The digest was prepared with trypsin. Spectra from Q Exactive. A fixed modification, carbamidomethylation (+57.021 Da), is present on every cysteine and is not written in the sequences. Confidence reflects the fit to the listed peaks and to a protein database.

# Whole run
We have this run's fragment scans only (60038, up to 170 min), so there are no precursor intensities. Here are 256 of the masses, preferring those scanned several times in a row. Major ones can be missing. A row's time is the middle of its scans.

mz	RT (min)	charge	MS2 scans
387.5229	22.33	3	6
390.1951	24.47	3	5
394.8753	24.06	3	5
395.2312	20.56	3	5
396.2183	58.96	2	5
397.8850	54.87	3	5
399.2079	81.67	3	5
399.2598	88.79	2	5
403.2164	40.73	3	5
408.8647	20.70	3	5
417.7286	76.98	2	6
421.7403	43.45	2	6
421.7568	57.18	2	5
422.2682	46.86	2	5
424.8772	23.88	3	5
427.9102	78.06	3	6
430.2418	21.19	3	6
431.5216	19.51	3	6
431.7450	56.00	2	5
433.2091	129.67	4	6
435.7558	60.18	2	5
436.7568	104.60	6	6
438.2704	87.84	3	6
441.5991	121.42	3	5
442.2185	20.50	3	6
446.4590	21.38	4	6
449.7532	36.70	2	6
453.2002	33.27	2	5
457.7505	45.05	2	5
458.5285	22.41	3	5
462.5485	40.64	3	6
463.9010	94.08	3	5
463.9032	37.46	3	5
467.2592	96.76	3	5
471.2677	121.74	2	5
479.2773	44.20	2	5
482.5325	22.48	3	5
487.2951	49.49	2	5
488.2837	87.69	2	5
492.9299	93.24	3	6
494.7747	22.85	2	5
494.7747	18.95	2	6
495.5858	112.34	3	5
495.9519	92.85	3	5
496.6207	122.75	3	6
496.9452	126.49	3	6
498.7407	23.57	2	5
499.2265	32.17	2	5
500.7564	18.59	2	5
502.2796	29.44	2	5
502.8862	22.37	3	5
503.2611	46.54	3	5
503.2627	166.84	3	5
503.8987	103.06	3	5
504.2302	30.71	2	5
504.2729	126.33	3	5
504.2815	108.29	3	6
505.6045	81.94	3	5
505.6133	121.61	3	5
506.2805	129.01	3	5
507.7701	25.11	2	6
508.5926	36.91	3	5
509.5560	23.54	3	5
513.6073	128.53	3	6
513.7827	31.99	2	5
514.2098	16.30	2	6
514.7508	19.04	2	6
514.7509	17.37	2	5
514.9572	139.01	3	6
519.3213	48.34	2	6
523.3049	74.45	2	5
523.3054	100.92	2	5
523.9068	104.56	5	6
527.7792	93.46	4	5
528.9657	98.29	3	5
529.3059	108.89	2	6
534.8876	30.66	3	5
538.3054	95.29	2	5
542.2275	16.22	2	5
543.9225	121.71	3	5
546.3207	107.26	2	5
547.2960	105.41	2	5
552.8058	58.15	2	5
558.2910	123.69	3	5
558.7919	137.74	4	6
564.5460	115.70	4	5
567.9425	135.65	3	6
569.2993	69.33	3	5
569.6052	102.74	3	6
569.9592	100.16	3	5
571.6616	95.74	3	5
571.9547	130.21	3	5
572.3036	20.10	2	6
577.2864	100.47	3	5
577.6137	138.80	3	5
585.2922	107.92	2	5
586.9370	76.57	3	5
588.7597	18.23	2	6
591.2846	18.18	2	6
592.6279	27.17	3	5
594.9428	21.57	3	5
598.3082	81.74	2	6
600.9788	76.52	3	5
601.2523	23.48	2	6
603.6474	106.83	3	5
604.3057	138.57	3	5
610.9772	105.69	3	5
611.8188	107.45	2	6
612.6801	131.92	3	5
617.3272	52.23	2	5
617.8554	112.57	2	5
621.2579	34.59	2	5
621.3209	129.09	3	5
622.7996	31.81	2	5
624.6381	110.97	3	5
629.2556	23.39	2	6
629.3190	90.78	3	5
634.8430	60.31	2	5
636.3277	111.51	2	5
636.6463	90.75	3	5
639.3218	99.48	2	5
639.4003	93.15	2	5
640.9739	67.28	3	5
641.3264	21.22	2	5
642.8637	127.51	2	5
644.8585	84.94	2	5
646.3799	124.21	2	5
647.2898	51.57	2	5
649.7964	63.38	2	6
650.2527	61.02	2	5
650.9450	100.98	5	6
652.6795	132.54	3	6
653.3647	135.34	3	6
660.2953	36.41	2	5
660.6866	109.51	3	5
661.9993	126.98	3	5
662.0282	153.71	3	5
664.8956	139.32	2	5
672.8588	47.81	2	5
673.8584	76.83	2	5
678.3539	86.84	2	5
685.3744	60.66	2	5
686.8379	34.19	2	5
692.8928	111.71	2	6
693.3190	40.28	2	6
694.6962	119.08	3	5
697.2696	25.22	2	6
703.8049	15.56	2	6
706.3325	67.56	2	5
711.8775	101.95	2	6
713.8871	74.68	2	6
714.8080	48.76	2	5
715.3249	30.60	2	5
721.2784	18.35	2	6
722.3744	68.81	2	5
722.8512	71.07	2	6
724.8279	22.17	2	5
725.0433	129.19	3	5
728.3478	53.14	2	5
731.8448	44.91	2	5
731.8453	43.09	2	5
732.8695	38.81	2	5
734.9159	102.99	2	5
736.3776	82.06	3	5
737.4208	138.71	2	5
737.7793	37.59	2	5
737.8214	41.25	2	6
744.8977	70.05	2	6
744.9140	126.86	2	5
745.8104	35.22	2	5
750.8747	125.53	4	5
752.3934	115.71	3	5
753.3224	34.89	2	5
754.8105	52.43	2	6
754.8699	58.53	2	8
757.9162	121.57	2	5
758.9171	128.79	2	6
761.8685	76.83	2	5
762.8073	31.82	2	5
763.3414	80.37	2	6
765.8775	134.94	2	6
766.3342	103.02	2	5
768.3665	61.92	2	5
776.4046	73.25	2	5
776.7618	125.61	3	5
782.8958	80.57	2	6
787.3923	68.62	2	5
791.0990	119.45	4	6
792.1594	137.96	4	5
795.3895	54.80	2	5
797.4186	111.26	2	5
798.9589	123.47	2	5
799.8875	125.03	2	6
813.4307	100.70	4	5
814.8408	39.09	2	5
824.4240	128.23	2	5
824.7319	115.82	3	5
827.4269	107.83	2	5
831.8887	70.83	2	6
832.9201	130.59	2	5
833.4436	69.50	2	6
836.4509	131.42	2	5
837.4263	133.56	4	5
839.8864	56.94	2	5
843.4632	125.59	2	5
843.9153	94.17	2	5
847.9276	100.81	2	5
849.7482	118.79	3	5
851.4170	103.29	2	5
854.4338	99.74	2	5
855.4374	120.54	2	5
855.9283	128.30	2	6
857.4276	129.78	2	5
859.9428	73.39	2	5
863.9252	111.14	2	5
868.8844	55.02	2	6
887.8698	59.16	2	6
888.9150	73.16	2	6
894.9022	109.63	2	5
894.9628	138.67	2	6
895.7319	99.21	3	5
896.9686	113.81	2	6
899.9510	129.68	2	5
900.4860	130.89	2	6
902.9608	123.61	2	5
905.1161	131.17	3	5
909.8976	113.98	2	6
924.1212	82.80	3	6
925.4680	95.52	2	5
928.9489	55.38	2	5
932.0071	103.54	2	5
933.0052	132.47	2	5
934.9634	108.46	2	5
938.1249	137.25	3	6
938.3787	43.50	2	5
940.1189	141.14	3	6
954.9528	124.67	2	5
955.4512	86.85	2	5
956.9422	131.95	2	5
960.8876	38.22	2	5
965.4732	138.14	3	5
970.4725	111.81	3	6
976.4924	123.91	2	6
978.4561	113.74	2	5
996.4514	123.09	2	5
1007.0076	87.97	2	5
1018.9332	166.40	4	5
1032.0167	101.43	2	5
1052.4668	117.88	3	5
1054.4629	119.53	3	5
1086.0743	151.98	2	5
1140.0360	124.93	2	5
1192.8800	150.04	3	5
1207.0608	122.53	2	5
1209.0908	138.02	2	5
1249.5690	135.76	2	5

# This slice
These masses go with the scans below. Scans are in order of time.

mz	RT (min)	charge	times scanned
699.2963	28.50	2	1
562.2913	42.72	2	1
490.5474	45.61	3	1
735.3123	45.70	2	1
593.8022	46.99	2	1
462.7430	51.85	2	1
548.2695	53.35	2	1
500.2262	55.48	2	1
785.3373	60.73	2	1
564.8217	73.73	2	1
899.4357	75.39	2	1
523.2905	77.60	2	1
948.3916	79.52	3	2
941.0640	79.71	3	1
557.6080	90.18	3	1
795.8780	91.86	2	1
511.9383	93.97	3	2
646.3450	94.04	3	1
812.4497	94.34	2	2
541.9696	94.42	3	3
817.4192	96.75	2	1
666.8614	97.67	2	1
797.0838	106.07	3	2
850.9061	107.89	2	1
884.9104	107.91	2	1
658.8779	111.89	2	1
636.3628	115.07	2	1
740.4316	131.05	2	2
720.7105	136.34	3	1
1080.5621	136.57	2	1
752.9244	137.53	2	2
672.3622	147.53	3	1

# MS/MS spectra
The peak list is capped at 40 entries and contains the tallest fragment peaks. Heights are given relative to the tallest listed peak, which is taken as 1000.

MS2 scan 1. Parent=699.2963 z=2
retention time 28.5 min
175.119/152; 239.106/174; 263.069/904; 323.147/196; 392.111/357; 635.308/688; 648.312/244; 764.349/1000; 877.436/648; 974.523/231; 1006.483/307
Best match: M(ox)DEELETSGNTR
Conf.: confident, 99%
Peak identities: y1 (175.119), y6 (635.308), y7 (764.349), y8 (877.436), y9 (1006.483), b2 (263.069), b3 (392.111)

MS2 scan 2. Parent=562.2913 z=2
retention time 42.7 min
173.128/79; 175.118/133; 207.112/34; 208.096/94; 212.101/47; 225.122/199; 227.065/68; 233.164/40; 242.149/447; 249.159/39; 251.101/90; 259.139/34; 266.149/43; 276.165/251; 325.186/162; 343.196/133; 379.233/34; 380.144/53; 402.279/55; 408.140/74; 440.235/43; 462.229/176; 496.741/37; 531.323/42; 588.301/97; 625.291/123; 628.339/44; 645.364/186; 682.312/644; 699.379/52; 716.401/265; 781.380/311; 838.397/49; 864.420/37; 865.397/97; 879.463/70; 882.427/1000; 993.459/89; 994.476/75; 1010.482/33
Best match: LQTVGYGETR
Conf.: confident, 99%
Peak identities: y1 (175.118), y2 (276.165), y4 (462.229), y5 (625.291), y6 (682.312), y7 (781.380), y8 (882.427), y9 (1010.482), b2 (242.149), b3 (343.196), y2-NH3 (259.139), y8-H2O (864.420), y8-NH3 (865.397), y9-NH3 (993.459), y9-H2O^2 (496.741), b2-NH3 (225.122), b3-H2O (325.186)

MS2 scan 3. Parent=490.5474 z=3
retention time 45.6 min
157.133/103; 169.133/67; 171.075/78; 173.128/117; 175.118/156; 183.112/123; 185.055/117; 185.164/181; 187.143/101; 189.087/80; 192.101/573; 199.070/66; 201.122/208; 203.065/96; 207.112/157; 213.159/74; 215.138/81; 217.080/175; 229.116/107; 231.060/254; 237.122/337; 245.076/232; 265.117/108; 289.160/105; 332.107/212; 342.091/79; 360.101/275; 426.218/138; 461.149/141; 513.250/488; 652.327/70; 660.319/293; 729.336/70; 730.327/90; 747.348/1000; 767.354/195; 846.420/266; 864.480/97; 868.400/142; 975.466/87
Best match: YTDDEVSFSHNR
Conf.: confident, 99%
Peak identities: y1 (175.118), y2 (289.160), y3 (426.218), y4 (513.250), y5 (660.319), y6 (747.348), y7 (846.420), y8 (975.466), b2 (265.117), y6-H2O (729.336), y6-NH3 (730.327), a2 (237.122), internal TD-CO (189.087), internal TD-H2O (199.070), internal EV-CO (201.122), internal DD-CO (203.065), internal TD (217.080), internal EV (229.116), internal DD (231.060), internal DE (245.076), internal TDD (332.107), internal DDE-H2O (342.091), internal DDE (360.101), internal TDDE (461.149)

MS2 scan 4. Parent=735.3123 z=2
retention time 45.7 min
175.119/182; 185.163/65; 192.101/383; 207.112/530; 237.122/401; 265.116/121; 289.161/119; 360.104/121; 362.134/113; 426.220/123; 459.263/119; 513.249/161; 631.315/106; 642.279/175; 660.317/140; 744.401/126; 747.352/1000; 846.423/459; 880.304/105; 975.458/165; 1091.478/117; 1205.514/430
The same neutral mass as scan 3, at another charge and at about the same time. Recurring here: scan 3's y1, y2, y3, y4, y5, y6, y7 and y8.
Best match: YTDDEVSFSHNR
Conf.: probable, 90%
Peak identities: y1 (175.119), y2 (289.161), y3 (426.220), y4 (513.249), y5 (660.317), y6 (747.352), y7 (846.423), y8 (975.458), y10 (1205.514), b2 (265.116), b3-H2O (362.134), a2 (237.122), internal DDE (360.104)

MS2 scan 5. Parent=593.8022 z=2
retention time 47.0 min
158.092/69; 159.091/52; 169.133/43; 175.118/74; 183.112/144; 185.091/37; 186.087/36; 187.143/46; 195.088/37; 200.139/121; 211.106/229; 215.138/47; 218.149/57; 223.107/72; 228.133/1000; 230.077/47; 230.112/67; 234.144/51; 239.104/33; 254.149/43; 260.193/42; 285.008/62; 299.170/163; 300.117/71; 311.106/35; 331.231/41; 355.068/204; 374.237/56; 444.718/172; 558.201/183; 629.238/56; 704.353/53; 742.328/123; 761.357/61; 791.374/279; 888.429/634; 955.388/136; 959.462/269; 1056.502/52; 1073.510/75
Best match: LNAPSDEEIAK
Conf.: confident, 99%
Peak identities: y2 (218.149), y3 (331.231), y7 (791.374), y8 (888.429), y8^2 (444.718), y9 (959.462), y10 (1073.510), b2 (228.133), b3 (299.170), b2-NH3 (211.106), a2 (200.139), internal NA-CO (158.092), internal PS (185.091), internal NA (186.087), internal PSD (300.117), internal PSDEE (558.201)

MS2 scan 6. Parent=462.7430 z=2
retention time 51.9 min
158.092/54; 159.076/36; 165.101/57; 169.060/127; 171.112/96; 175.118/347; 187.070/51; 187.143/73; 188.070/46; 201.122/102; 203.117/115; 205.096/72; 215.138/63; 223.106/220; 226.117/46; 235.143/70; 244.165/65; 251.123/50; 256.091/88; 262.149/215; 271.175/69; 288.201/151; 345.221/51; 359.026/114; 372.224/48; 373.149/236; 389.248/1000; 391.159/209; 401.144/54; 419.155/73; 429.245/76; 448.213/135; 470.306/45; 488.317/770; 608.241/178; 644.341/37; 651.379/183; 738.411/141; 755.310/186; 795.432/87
Best match: EGSYVTLR
Conf.: confident, 99%
Peak identities: y1 (175.118), y2 (288.201), y3 (389.248), y4 (488.317), y5 (651.379), y6 (738.411), y7 (795.432), b2 (187.070), y1-NH3 (158.092), y2-NH3 (271.175), y3-NH3 (372.224), y4-H2O (470.306), b2-H2O (169.060), b3-H2O (256.091), b4-H2O (419.155), a2 (159.076), internal TL-CO (187.143), internal VT (201.122), internal TL (215.138)

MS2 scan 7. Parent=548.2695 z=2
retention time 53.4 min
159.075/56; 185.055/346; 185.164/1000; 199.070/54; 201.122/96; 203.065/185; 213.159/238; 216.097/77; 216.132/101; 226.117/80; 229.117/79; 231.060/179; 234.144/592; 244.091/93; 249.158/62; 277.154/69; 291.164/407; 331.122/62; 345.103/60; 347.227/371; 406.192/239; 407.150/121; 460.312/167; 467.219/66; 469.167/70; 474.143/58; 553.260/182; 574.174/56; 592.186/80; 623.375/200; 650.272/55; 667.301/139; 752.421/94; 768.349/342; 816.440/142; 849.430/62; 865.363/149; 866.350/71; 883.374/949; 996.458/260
Best match: VLDTNFDGSK
Conf.: confident, 99%
Peak identities: y2 (234.144), y3 (291.164), y4 (406.192), y5 (553.260), y6 (667.301), y7 (768.349), y8 (883.374), y9 (996.458), b2 (213.159), y2-H2O (216.132), y6-NH3 (650.272), y8-H2O (865.363), y8-NH3 (866.350), a2 (185.164), internal LD-CO (201.122), internal TN (216.097), internal LD (229.117), internal DTN (331.122)

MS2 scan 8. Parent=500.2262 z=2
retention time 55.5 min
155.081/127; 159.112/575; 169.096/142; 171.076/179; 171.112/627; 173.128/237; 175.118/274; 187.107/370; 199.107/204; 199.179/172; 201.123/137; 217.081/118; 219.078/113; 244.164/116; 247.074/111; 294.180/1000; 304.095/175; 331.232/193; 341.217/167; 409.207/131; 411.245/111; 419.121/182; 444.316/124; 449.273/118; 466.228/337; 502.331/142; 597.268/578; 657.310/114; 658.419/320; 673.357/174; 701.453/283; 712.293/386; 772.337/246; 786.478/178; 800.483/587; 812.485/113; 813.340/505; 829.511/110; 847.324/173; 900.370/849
Best match: VSTDMGDFK
Conf.: confident, 99%
Peak identities: y2 (294.180), y3 (409.207), y4 (466.228), y5 (597.268), y6 (712.293), y7 (813.340), y8 (900.370), b2 (187.107), b2-H2O (169.096), a2 (159.112), internal TD (217.081), internal DM-CO (219.078), internal DM (247.074), internal DMG (304.095), internal DMGD (419.121)

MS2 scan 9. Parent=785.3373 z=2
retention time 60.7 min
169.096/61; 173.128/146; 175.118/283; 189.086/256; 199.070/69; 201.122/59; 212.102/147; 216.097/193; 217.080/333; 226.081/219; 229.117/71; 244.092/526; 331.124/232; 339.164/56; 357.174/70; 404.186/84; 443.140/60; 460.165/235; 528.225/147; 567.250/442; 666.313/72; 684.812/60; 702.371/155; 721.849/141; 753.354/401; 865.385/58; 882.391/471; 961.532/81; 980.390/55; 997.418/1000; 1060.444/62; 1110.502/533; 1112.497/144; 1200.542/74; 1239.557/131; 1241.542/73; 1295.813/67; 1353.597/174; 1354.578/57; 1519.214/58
Best match: SENELDESVYNDR
Conf.: confident, 99%
Peak identities: y1 (175.118), y3 (404.186), y4 (567.250), y5 (666.313), y6 (753.354), y7 (882.391), y8 (997.418), y9 (1110.502), y11 (1353.597), b2 (217.080), b3 (331.124), b4 (460.165), y8-NH3 (980.390), b2-H2O (199.070), b4-NH3 (443.140), a2 (189.086), internal LD-CO (201.122), internal EN-CO (216.097), internal EN-H2O (226.081), internal LD (229.117), internal EN (244.092), internal NEL-H2O (339.164), internal NEL (357.174)

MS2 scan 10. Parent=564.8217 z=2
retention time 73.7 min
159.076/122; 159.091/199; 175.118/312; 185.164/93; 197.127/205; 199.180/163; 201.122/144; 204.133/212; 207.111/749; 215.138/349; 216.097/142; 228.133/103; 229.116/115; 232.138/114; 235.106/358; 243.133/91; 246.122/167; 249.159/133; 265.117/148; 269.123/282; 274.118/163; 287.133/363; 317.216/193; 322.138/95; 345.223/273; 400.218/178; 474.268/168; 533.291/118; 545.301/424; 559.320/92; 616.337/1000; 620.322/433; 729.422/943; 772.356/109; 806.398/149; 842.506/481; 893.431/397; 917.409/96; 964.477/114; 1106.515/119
Best match: ASQLLAAEGIR
Conf.: confident, 99%
Peak identities: y1 (175.118), y3 (345.223), y4 (474.268), y5 (545.301), y6 (616.337), y7 (729.422), y8 (842.506), b2 (159.076), b3 (287.133), b4 (400.218), b3-H2O (269.123), internal SQ (216.097)

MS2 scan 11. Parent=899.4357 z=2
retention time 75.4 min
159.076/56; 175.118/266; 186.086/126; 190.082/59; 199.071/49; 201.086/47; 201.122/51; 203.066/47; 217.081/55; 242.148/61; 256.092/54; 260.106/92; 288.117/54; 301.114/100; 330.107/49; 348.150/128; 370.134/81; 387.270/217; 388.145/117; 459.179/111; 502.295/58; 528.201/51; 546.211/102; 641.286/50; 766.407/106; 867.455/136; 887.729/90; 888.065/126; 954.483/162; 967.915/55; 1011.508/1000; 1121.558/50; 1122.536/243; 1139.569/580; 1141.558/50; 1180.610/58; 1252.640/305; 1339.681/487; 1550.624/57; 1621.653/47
Best match: ASDGQSLQGSTTYDLVR
Conf.: confident, 99%
Peak identities: y1 (175.118), y3 (387.270), y4 (502.295), y6 (766.407), y7 (867.455), y8 (954.483), y9 (1011.508), y10 (1139.569), y11 (1252.640), y12 (1339.681), b2 (159.076), b5 (459.179), b6 (546.211), y10-H2O (1121.558), y10-NH3 (1122.536), b3-H2O (256.092), b6-H2O (528.201), b7-H2O (641.286), internal GQ (186.086), internal SL (201.122), internal SD (203.066), internal LQ (242.148), internal DGQ (301.114), internal SDGQ (388.145)

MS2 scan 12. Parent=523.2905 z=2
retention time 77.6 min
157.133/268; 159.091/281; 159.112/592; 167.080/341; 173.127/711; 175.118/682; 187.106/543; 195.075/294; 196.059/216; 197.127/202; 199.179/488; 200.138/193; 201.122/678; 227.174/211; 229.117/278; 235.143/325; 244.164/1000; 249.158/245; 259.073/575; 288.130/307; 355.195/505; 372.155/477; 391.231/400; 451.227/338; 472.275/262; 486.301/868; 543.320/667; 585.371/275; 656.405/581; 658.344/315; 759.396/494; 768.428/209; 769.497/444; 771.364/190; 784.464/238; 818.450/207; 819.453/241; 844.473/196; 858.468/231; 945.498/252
Best match: VSVTWVEPK with an M+1 precursor
Conf.: confident, 99%
Peak identities: y2 (244.164), y4 (472.275), y5 (658.344), y6 (759.396), y7 (858.468), y8 (945.498), b2 (187.106), y3-H2O (355.195), a2 (159.112), imm W (159.091)

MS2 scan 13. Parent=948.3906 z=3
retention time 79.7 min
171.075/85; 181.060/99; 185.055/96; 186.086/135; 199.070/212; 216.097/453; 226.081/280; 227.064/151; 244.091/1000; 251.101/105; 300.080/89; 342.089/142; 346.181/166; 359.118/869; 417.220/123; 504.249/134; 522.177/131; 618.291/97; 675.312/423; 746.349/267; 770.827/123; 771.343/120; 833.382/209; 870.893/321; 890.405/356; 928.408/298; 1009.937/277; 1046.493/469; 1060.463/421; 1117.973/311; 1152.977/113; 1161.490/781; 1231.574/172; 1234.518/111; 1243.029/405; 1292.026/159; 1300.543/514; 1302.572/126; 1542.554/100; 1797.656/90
Best match: NEDYSDTYDSLSEAGQVGGSAGNSAGGGR plus a sodium ion in place of a proton (+21.982 Da), site not determined
Conf.: probable, 90%
Peak identities: y4 (346.181), y5 (417.220), y6 (504.249), y7 (618.291), y8 (675.312), y9 (746.349), y10 (833.382), y11 (890.405), y13 (1046.493), y15 (1231.574), y18^2 (770.827), y20^2 (870.893), y21^2 (928.408), y22^2 (1009.937), y23^2 (1060.463), y24^2 (1117.973), y25^2 (1161.490), y26^2 (1243.029), y27^2 (1300.543), b2 (244.091), b3 (359.118), b4 (522.177), b16 (1797.656), y25-NH3^2 (1152.977), y26-NH3^2 (1234.518), y27-NH3^2 (1292.026), b2-H2O (226.081), b2-NH3 (227.064), b3-NH3 (342.089), a2 (216.097), internal GQ (186.086), internal YS (251.101)

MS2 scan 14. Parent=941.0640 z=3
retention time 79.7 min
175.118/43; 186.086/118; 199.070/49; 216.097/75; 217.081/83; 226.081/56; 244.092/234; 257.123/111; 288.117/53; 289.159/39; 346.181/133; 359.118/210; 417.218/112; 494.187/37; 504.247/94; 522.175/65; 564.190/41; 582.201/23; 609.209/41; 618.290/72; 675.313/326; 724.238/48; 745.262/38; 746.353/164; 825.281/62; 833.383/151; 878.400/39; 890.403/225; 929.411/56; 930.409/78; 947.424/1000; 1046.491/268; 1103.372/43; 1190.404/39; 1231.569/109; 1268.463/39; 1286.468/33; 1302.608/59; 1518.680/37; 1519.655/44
Relative to scan 13, the neutral mass is about 21.98 Da lighter. Shared peaks include that scan's y6, y7, y8, y9, y10, y11, y13 and y15.
Best match: NEDYSDTYDSLSEAGQVGGSAGNSAGGGR
Conf.: confident, 99%
Peak identities: y1 (175.118), y3 (289.159), y4 (346.181), y5 (417.218), y6 (504.247), y7 (618.290), y8 (675.313), y9 (746.353), y10 (833.383), y11 (890.403), y12 (947.424), y13 (1046.491), y15 (1231.569), y16 (1302.608), y18 (1518.680), b2 (244.092), b3 (359.118), b4 (522.175), b5 (609.209), b6 (724.238), b7 (825.281), b9 (1103.372), b10 (1190.404), y12-H2O (929.411), b2-H2O (226.081), b11-NH3 (1286.468), a2 (216.097), a4 (494.187), internal GQ (186.086), internal DT-H2O (199.070), internal DT (217.081), internal AGQ (257.123), internal SEA (288.117)

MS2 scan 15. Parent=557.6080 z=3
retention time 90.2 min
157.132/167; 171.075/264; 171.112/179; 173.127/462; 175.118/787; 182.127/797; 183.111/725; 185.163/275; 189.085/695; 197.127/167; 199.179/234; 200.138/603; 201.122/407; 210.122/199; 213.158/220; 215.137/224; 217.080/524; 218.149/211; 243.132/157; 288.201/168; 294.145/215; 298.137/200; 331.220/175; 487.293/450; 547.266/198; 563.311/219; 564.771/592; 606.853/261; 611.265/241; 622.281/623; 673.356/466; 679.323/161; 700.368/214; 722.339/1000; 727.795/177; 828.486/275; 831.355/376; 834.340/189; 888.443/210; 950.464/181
Best match: QVSIDAASGFGEAQIR with a sodium ion in place of a proton (+21.982 Da); the site is not settled
Conf.: possible, 40%
Next best: none of these, possible, 60%
Peak identities: y1 (175.118), y2 (288.201), y4 (487.293), y6 (673.356), y12^2 (622.281), y14^2 (722.339), b2-H2O (210.122), b3-NH3 (298.137), a2 (200.138)

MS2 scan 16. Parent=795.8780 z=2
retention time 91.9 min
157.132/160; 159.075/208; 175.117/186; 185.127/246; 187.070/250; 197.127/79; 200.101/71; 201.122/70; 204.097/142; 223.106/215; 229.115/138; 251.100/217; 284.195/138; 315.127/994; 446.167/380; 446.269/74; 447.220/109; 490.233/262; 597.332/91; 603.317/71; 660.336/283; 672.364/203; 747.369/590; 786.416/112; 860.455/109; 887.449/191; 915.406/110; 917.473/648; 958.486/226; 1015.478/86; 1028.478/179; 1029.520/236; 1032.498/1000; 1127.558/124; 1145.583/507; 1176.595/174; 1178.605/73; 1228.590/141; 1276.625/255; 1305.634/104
Best match: DAQMIDGLSGLSNNR
Conf.: confident, 99%
Peak identities: y1 (175.117), y4 (490.233), y5 (603.317), y6 (660.336), y7 (747.369), y8 (860.455), y9 (917.473), y10 (1032.498), y11 (1145.583), y12 (1276.625), b2 (187.070), b3 (315.127), b4 (446.167), y10-NH3 (1015.478), a2 (159.075), internal AQ (200.101), internal LS (201.122), internal ID (229.115)

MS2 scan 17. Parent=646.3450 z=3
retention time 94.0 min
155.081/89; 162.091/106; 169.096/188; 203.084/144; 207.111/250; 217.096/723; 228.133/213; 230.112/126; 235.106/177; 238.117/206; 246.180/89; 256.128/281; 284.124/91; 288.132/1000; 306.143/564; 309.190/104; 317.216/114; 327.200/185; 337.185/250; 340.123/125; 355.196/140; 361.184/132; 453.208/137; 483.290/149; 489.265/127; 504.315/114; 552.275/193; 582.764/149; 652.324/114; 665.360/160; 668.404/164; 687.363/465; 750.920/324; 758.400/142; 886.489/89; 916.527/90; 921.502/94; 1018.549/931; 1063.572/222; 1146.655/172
Best match: DSHLVILN(deam)GNLAPEGAVSK with an M+2 precursor
Conf.: likely, 75%
Next best: DSHLVILNGN(deam)LAPEGAVSK with an M+2 precursor, unlikely, 10%
Peak identities (first sequence): y7 (687.363), y8 (758.400), b3 (340.123), b4 (453.208), b5 (552.275), b6 (665.360)

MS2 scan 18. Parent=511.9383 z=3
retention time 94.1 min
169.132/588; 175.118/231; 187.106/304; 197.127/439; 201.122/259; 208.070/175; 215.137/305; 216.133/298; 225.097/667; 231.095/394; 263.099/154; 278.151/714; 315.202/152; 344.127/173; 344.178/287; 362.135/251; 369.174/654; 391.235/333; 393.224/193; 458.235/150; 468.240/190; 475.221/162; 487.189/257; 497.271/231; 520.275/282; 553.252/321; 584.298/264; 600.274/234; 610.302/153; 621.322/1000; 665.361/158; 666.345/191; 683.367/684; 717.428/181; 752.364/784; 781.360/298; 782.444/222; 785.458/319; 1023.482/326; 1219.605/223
Best match: SHFDLFSNLRPAK with an M+2 precursor
Conf.: likely, 80%
Next best: none of these, unlikely, 20%
Peak identities: y3 (315.202), y7 (785.458), b2 (225.097), b4 (487.189), b5 (600.274), y2-NH3 (201.122)

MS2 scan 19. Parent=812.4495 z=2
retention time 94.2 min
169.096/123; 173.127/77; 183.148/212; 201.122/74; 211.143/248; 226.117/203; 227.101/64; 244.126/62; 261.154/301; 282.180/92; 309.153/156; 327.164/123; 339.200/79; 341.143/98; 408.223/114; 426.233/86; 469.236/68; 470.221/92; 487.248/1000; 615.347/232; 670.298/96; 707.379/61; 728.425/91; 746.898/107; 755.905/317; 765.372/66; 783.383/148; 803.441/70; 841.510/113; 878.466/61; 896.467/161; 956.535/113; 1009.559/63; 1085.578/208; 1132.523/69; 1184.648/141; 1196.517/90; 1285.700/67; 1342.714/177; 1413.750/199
Best match: LPAGTVEDLLKPENK
Conf.: confident, 99%
Peak identities: y2 (261.154), y4 (487.248), y5 (615.347), y6 (728.425), y7 (841.510), y8 (956.535), y9 (1085.578), y10 (1184.648), y11 (1285.700), y12 (1342.714), y13 (1413.750), y13^2 (707.379), y14^2 (755.905), b2 (211.143), b3 (282.180), b4 (339.200), b8 (783.383), b9 (896.467), b10 (1009.559), y2-NH3 (244.126), y4-H2O (469.236), y4-NH3 (470.221), y14-H2O^2 (746.898), b8-H2O (765.372), a2 (183.148), precursor-H2O^2 (803.441), internal PA (169.096), internal TV-CO (173.127), internal TV (201.122), internal PAG (226.117), internal PE (227.101), internal PAGT (327.164), internal PEN (341.143), internal PAGTV (426.233)

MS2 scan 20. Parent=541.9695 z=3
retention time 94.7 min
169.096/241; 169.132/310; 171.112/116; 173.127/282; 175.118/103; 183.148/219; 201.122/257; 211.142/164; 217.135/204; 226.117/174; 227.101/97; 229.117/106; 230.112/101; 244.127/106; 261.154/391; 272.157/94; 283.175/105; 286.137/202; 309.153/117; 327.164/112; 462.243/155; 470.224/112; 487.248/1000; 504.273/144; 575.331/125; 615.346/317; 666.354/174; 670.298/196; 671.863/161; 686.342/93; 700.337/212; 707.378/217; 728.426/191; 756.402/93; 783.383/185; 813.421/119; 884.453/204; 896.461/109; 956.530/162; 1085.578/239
Same neutral mass as scan 19, at another charge and at about the same time. Recurring here: that scan's b9, y2, y4, y5, y6, y8, y9 and y13^2.
Best match: LPAGTVEDLLKPENK
Conf.: confident, 99%
Peak identities: y2 (261.154), y4 (487.248), y4^2 (244.127), y5 (615.346), y6 (728.426), y8 (956.530), y9 (1085.578), y12^2 (671.863), y13^2 (707.378), y14^3 (504.273), b2 (211.142), b8 (783.383), b9 (896.461), y4-NH3 (470.224), a2 (183.148), internal PA (169.096), internal TV-CO (173.127), internal TV (201.122), internal PAG (226.117), internal PE (227.101), internal VE (229.117), internal AGT (230.112), internal PAGT (327.164)

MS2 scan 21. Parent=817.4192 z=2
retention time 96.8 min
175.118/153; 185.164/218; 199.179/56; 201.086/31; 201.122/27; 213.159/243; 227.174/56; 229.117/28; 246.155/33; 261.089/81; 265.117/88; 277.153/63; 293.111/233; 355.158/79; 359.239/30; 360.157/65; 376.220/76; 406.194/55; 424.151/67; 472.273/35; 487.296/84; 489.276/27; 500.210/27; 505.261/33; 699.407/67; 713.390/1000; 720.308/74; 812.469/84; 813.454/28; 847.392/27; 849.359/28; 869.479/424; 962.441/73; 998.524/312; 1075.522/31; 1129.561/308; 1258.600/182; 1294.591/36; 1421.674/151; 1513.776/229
Best match: VLYEMEGVPEQIAR
Conf.: confident, 99%
Peak identities: y1 (175.118), y2 (246.155), y3 (359.239), y4 (487.296), y6 (713.390), y7 (812.469), y8 (869.479), y9 (998.524), y10 (1129.561), y11 (1258.600), y12 (1421.674), b2 (213.159), b3 (376.220), b4 (505.261), a2 (185.164), internal EM (261.089), internal YE-CO (265.117), internal LY (277.153), internal YE (293.111), internal PEQ (355.158), internal LYE (406.194), internal YEM (424.151)

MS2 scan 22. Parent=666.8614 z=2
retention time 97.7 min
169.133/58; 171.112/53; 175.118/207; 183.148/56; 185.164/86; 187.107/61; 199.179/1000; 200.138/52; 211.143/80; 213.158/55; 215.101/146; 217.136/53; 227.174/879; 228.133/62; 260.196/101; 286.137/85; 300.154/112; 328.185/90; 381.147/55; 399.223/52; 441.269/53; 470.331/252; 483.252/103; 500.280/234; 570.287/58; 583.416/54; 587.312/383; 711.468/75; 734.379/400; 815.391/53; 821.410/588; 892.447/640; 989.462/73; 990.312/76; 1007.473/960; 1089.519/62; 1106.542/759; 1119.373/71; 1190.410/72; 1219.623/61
Best match: LLVDASFSPVER
Conf.: confident, 99%
Peak identities: y1 (175.118), y4 (500.280), y5 (587.312), y6 (734.379), y7 (821.410), y8 (892.447), y9 (1007.473), y10 (1106.542), y11 (1219.623), b2 (227.174), b4 (441.269), y4-NH3 (483.252), y5-NH3 (570.287), y9-H2O (989.462), y10-NH3 (1089.519), a2 (199.179), internal LV-CO (185.164), internal VD-CO (187.107), internal LV (213.158), internal VD (215.101), internal VDA (286.137), internal LVD (328.185), internal LVDA (399.223)

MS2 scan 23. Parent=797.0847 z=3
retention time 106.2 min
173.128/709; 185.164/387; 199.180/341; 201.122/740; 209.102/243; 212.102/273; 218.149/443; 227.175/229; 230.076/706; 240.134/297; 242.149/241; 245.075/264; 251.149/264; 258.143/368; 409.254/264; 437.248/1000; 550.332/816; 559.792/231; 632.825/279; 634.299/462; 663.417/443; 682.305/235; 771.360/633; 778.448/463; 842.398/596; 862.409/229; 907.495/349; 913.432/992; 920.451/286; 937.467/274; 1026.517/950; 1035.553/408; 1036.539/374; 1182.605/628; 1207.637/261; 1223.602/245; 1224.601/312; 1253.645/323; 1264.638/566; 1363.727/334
Best match: SIVHILDEQTAGVIAAHAESEKA
Conf.: confident, 99%
Peak identities: y2 (218.149), y6 (634.299), y7 (771.360), y8 (842.398), y9 (913.432), y10 (1026.517), y12 (1182.605), y13 (1253.645), y18^2 (920.451), b2 (201.122), b4 (437.248), b5 (550.332), b6 (663.417), b7 (778.448), b8 (907.495), b9 (1035.553), b11 (1207.637), b12 (1264.638), b12^2 (632.825), b13 (1363.727), y4-NH3^2 (209.102), b10-H2O^2 (559.792), a2 (173.128), a4 (409.254), internal IL-CO (199.180), internal IL (227.175), internal EK-H2O (240.134), internal DE (245.075), internal HI (251.149), internal EK (258.143)

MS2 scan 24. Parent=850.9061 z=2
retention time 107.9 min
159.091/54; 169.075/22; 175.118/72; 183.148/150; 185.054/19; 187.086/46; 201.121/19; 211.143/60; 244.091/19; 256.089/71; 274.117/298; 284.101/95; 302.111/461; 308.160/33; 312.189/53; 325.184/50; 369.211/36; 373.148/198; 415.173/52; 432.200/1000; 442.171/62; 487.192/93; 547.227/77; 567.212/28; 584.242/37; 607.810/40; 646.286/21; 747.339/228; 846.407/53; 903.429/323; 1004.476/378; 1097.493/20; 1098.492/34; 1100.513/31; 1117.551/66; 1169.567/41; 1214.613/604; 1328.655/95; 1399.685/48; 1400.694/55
Best match: DWANPITGVTVDPCR
Conf.: confident, 99%
Peak identities: y1 (175.118), y3 (432.200), y4 (547.227), y6 (747.339), y7 (846.407), y8 (903.429), y9 (1004.476), y10 (1117.551), y11 (1214.613), y11^2 (607.810), y12 (1328.655), y13 (1399.685), b2 (302.111), b3 (373.148), b4 (487.192), b5 (584.242), y3-NH3 (415.173), b2-H2O (284.101), b5-NH3 (567.212), a2 (274.117), internal PI-CO (183.148), internal VT (201.121), internal PI (211.143), internal PIT (312.189), internal NPI (325.184), internal PITG (369.211), imm W (159.091), y13+i (1400.694)

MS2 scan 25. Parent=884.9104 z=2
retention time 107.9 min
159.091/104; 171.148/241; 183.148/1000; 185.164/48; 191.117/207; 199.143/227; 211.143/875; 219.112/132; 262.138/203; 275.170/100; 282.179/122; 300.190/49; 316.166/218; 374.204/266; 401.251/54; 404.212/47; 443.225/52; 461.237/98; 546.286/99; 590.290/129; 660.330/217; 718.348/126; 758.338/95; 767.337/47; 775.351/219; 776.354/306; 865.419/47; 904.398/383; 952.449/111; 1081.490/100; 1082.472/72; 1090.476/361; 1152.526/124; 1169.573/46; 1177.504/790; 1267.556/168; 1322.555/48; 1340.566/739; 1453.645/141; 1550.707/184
Best match: FAPLYSWEDNGNIDK
Conf.: confident, 99%
Peak identities: y2 (262.138), y5 (546.286), y6 (660.330), y7 (775.351), y8 (904.398), y9 (1090.476), y10 (1177.504), y11 (1340.566), y12 (1453.645), y13 (1550.707), b2 (219.112), b3 (316.166), b7 (865.419), y7-NH3 (758.338), y11-H2O (1322.555), y13-NH3^2 (767.337), a2 (191.117), internal PL-CO (183.148), internal PL (211.143), internal APL (282.179), internal PLY (374.204), internal PLYS (461.237), internal PLYSWE (776.354), imm W (159.091)

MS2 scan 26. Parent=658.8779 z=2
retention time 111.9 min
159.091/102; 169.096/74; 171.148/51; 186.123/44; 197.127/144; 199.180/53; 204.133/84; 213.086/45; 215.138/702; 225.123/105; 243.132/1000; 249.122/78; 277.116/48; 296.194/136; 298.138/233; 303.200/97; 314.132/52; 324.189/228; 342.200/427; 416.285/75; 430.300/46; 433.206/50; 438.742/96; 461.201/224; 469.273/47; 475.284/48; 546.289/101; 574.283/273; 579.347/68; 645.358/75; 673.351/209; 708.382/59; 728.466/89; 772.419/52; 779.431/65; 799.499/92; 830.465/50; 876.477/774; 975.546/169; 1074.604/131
Best match: ELVVPAEYLVGK
Conf.: confident, 99%
Peak identities: y2 (204.133), y3 (303.200), y4 (416.285), y5 (579.347), y6 (708.382), y7 (779.431), y8 (876.477), y8^2 (438.742), y9 (975.546), y10 (1074.604), b2 (243.132), b3 (342.200), y2-H2O (186.123), b2-H2O (225.123), b3-H2O (324.189), a2 (215.138), internal PA (169.096), internal VP (197.127), internal VVP (296.194), internal PAE (298.138), internal PAEY (461.201), internal PAEYL (574.283), internal PAEYLV (673.351)

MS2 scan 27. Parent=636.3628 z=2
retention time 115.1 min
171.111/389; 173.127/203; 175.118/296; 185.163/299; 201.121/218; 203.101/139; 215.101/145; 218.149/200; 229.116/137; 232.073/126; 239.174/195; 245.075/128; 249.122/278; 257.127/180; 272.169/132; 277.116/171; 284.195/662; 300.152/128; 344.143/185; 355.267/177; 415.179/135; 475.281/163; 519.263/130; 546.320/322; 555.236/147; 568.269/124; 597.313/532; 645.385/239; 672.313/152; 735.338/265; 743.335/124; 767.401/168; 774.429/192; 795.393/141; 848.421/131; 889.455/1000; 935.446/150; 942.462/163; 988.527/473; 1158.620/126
Best match: LGLVDEVASAVAK
Conf.: confident, 99%
Peak identities: y2 (218.149), y5 (475.281), y6 (546.320), y7 (645.385), y8 (774.429), y9 (889.455), y10 (988.527), y12 (1158.620), b2 (171.111), b3 (284.195), y2-NH3 (201.121), internal VD (215.101), internal EV (229.116), internal DE (245.075), internal EVA (300.152), internal VDE (344.143), internal DEVA (415.179)

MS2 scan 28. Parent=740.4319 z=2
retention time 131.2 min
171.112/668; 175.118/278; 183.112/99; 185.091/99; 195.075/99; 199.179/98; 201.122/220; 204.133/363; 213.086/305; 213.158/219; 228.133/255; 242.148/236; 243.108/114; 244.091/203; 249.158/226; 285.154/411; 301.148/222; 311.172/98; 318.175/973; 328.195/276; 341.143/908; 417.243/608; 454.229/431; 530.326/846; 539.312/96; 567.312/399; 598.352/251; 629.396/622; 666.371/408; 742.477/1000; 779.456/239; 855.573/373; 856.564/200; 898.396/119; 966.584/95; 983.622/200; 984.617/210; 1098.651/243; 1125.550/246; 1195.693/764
Best match: GLNPDQILVLVNGK
Conf.: confident, 99%
Peak identities: y2 (204.133), y3 (318.175), y4 (417.243), y5 (530.326), y6 (629.396), y7 (742.477), y9 (983.622), y10 (1098.651), y11 (1195.693), y11^2 (598.352), b2 (171.112), b3 (285.154), y3-NH3 (301.148), y9-NH3 (966.584), internal PD-CO (185.091), internal PD (213.086), internal LV (213.158), internal LN (228.133), internal QI (242.148), internal DQ (244.091), internal PDQ (341.143), internal PDQI (454.229), internal PDQIL (567.312), y9+i (984.617)

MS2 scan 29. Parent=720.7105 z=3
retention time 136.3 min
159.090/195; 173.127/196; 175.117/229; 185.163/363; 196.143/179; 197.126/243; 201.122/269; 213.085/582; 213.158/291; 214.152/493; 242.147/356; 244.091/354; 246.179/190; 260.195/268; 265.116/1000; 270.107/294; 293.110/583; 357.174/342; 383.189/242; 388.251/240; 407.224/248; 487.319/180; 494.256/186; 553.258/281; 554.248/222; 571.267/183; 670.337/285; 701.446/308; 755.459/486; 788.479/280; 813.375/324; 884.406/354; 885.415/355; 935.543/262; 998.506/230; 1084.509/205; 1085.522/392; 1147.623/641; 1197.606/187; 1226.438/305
Best match: QDIVDVAASNPDFSTLVAAVK
Conf.: confident, 99%
Peak identities: y2 (246.179), y4 (388.251), y5 (487.319), y7 (701.446), y8 (788.479), y9 (935.543), y11 (1147.623), b2 (244.091), b3 (357.174), b5 (571.267), b6 (670.337), b5-H2O (553.258), internal VAA (242.147)

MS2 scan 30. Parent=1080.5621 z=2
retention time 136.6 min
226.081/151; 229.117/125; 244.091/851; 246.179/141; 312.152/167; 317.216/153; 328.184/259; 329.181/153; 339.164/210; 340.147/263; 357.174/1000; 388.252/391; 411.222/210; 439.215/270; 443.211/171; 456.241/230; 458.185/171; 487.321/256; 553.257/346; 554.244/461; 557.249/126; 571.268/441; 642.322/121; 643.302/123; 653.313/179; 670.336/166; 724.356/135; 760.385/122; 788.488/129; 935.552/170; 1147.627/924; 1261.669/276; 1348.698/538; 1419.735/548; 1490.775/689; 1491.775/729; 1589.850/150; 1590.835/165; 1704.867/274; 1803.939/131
The same neutral mass as scan 29, in a different charge state and at about the same time. Shared peaks include scan 29's b5, b6, y2, y4, y5, y8, y9 and y11.
Best match: QDIVDVAASNPDFSTLVAAVK
Conf.: confident, 99%
Peak identities: y2 (246.179), y3 (317.216), y4 (388.252), y5 (487.321), y8 (788.488), y9 (935.552), y11 (1147.627), y12 (1261.669), y13 (1348.698), y14 (1419.735), y15 (1490.775), y16 (1589.850), y17 (1704.867), y18 (1803.939), b2 (244.091), b3 (357.174), b4 (456.241), b5 (571.268), b6 (670.336), b2-H2O (226.081), b3-H2O (339.164), b3-NH3 (340.147), b4-NH3 (439.215), b5-H2O (553.257), b5-NH3 (554.244), b6-NH3 (653.313), a3 (329.181), internal DI (229.117), internal DIV (328.184), internal DIVD (443.211), y15+i (1491.775)

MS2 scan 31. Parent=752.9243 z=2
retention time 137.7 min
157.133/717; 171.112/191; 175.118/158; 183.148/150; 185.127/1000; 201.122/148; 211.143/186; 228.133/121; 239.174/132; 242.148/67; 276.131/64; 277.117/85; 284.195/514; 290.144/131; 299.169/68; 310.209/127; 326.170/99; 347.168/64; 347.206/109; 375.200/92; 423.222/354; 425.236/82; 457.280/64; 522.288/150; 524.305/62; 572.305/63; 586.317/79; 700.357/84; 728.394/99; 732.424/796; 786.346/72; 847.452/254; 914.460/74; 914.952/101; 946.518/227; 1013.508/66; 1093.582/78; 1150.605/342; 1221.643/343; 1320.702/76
Best match: AIVAGFVDPLVFEK
Conf.: confident, 99%
Peak identities: y3 (423.222), y4 (522.288), y6 (732.424), y7 (847.452), y8 (946.518), y9 (1093.582), y10 (1150.605), y11 (1221.643), y12 (1320.702), b2 (185.127), b3 (284.195), a2 (157.133), internal VA (171.112), internal PL-CO (183.148), internal PL (211.143), internal VAG (228.133), internal AGF (276.131), internal FE (277.117), internal PLV (310.209), internal DPL (326.170), internal VAGF (375.200), internal VDPL (425.236), internal PLVF (457.280), internal PLVFE (586.317)

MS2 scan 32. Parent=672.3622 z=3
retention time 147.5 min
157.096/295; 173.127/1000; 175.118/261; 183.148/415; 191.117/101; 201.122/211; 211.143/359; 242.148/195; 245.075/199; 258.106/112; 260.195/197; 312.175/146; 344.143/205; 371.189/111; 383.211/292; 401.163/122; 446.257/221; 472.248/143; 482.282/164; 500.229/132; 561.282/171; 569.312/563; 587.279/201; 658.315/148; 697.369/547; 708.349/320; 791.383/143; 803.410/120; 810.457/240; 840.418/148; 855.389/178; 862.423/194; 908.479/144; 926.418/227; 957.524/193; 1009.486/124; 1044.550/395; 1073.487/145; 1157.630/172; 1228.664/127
Best match: TVPLFNDALSFLQSVAHR
Conf.: confident, 99%
Peak identities: y1 (175.118), y2 (312.175), y3 (383.211), y4 (482.282), y5 (569.312), y6 (697.369), y7 (810.457), y8 (957.524), y9 (1044.550), y10 (1157.630), y11 (1228.664), b2 (201.122), b8-H2O (840.418), a2 (173.127), internal PL-CO (183.148), internal PL (211.143), internal LQ (242.148), internal PLFND (587.279), internal PLFNDA (658.315)

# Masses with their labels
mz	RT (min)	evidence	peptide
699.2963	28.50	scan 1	M(ox)DEELETSGNTR
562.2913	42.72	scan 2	LQTVGYGETR
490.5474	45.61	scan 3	YTDDEVSFSHNR
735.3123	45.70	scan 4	YTDDEVSFSHNR
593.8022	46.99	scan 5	LNAPSDEEIAK
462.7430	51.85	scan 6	EGSYVTLR
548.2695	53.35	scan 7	VLDTNFDGSK
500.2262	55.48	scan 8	VSTDMGDFK
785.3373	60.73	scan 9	SENELDESVYNDR
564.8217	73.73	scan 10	ASQLLAAEGIR
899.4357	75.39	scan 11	ASDGQSLQGSTTYDLVR
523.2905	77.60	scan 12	VSVTWVEPK with an M+1 precursor
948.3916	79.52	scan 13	NEDYSDTYDSLSEAGQVGGSAGNSAGGGR with a sodium ion in place of a proton (+21.982 Da) (unlocalised)
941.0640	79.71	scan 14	NEDYSDTYDSLSEAGQVGGSAGNSAGGGR
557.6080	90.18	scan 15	QVSIDAASGFGEAQIR with a sodium ion in place of a proton (+21.982 Da); the site is not settled (only a guess)
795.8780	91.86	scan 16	DAQMIDGLSGLSNNR
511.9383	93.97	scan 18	SHFDLFSNLRPAK with an M+2 precursor (uncertain)
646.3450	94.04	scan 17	DSHLVILN(deam)GNLAPEGAVSK with an M+2 precursor (uncertain)
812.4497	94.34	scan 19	LPAGTVEDLLKPENK
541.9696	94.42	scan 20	LPAGTVEDLLKPENK
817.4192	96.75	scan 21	VLYEMEGVPEQIAR
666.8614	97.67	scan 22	LLVDASFSPVER
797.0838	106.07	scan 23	SIVHILDEQTAGVIAAHAESEKA
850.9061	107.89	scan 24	DWANPITGVTVDPCR
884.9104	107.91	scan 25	FAPLYSWEDNGNIDK
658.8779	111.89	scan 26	ELVVPAEYLVGK
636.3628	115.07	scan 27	LGLVDEVASAVAK
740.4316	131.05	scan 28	GLNPDQILVLVNGK
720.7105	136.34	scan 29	QDIVDVAASNPDFSTLVAAVK
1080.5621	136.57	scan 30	QDIVDVAASNPDFSTLVAAVK
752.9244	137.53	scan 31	AIVAGFVDPLVFEK
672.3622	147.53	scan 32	TVPLFNDALSFLQSVAHR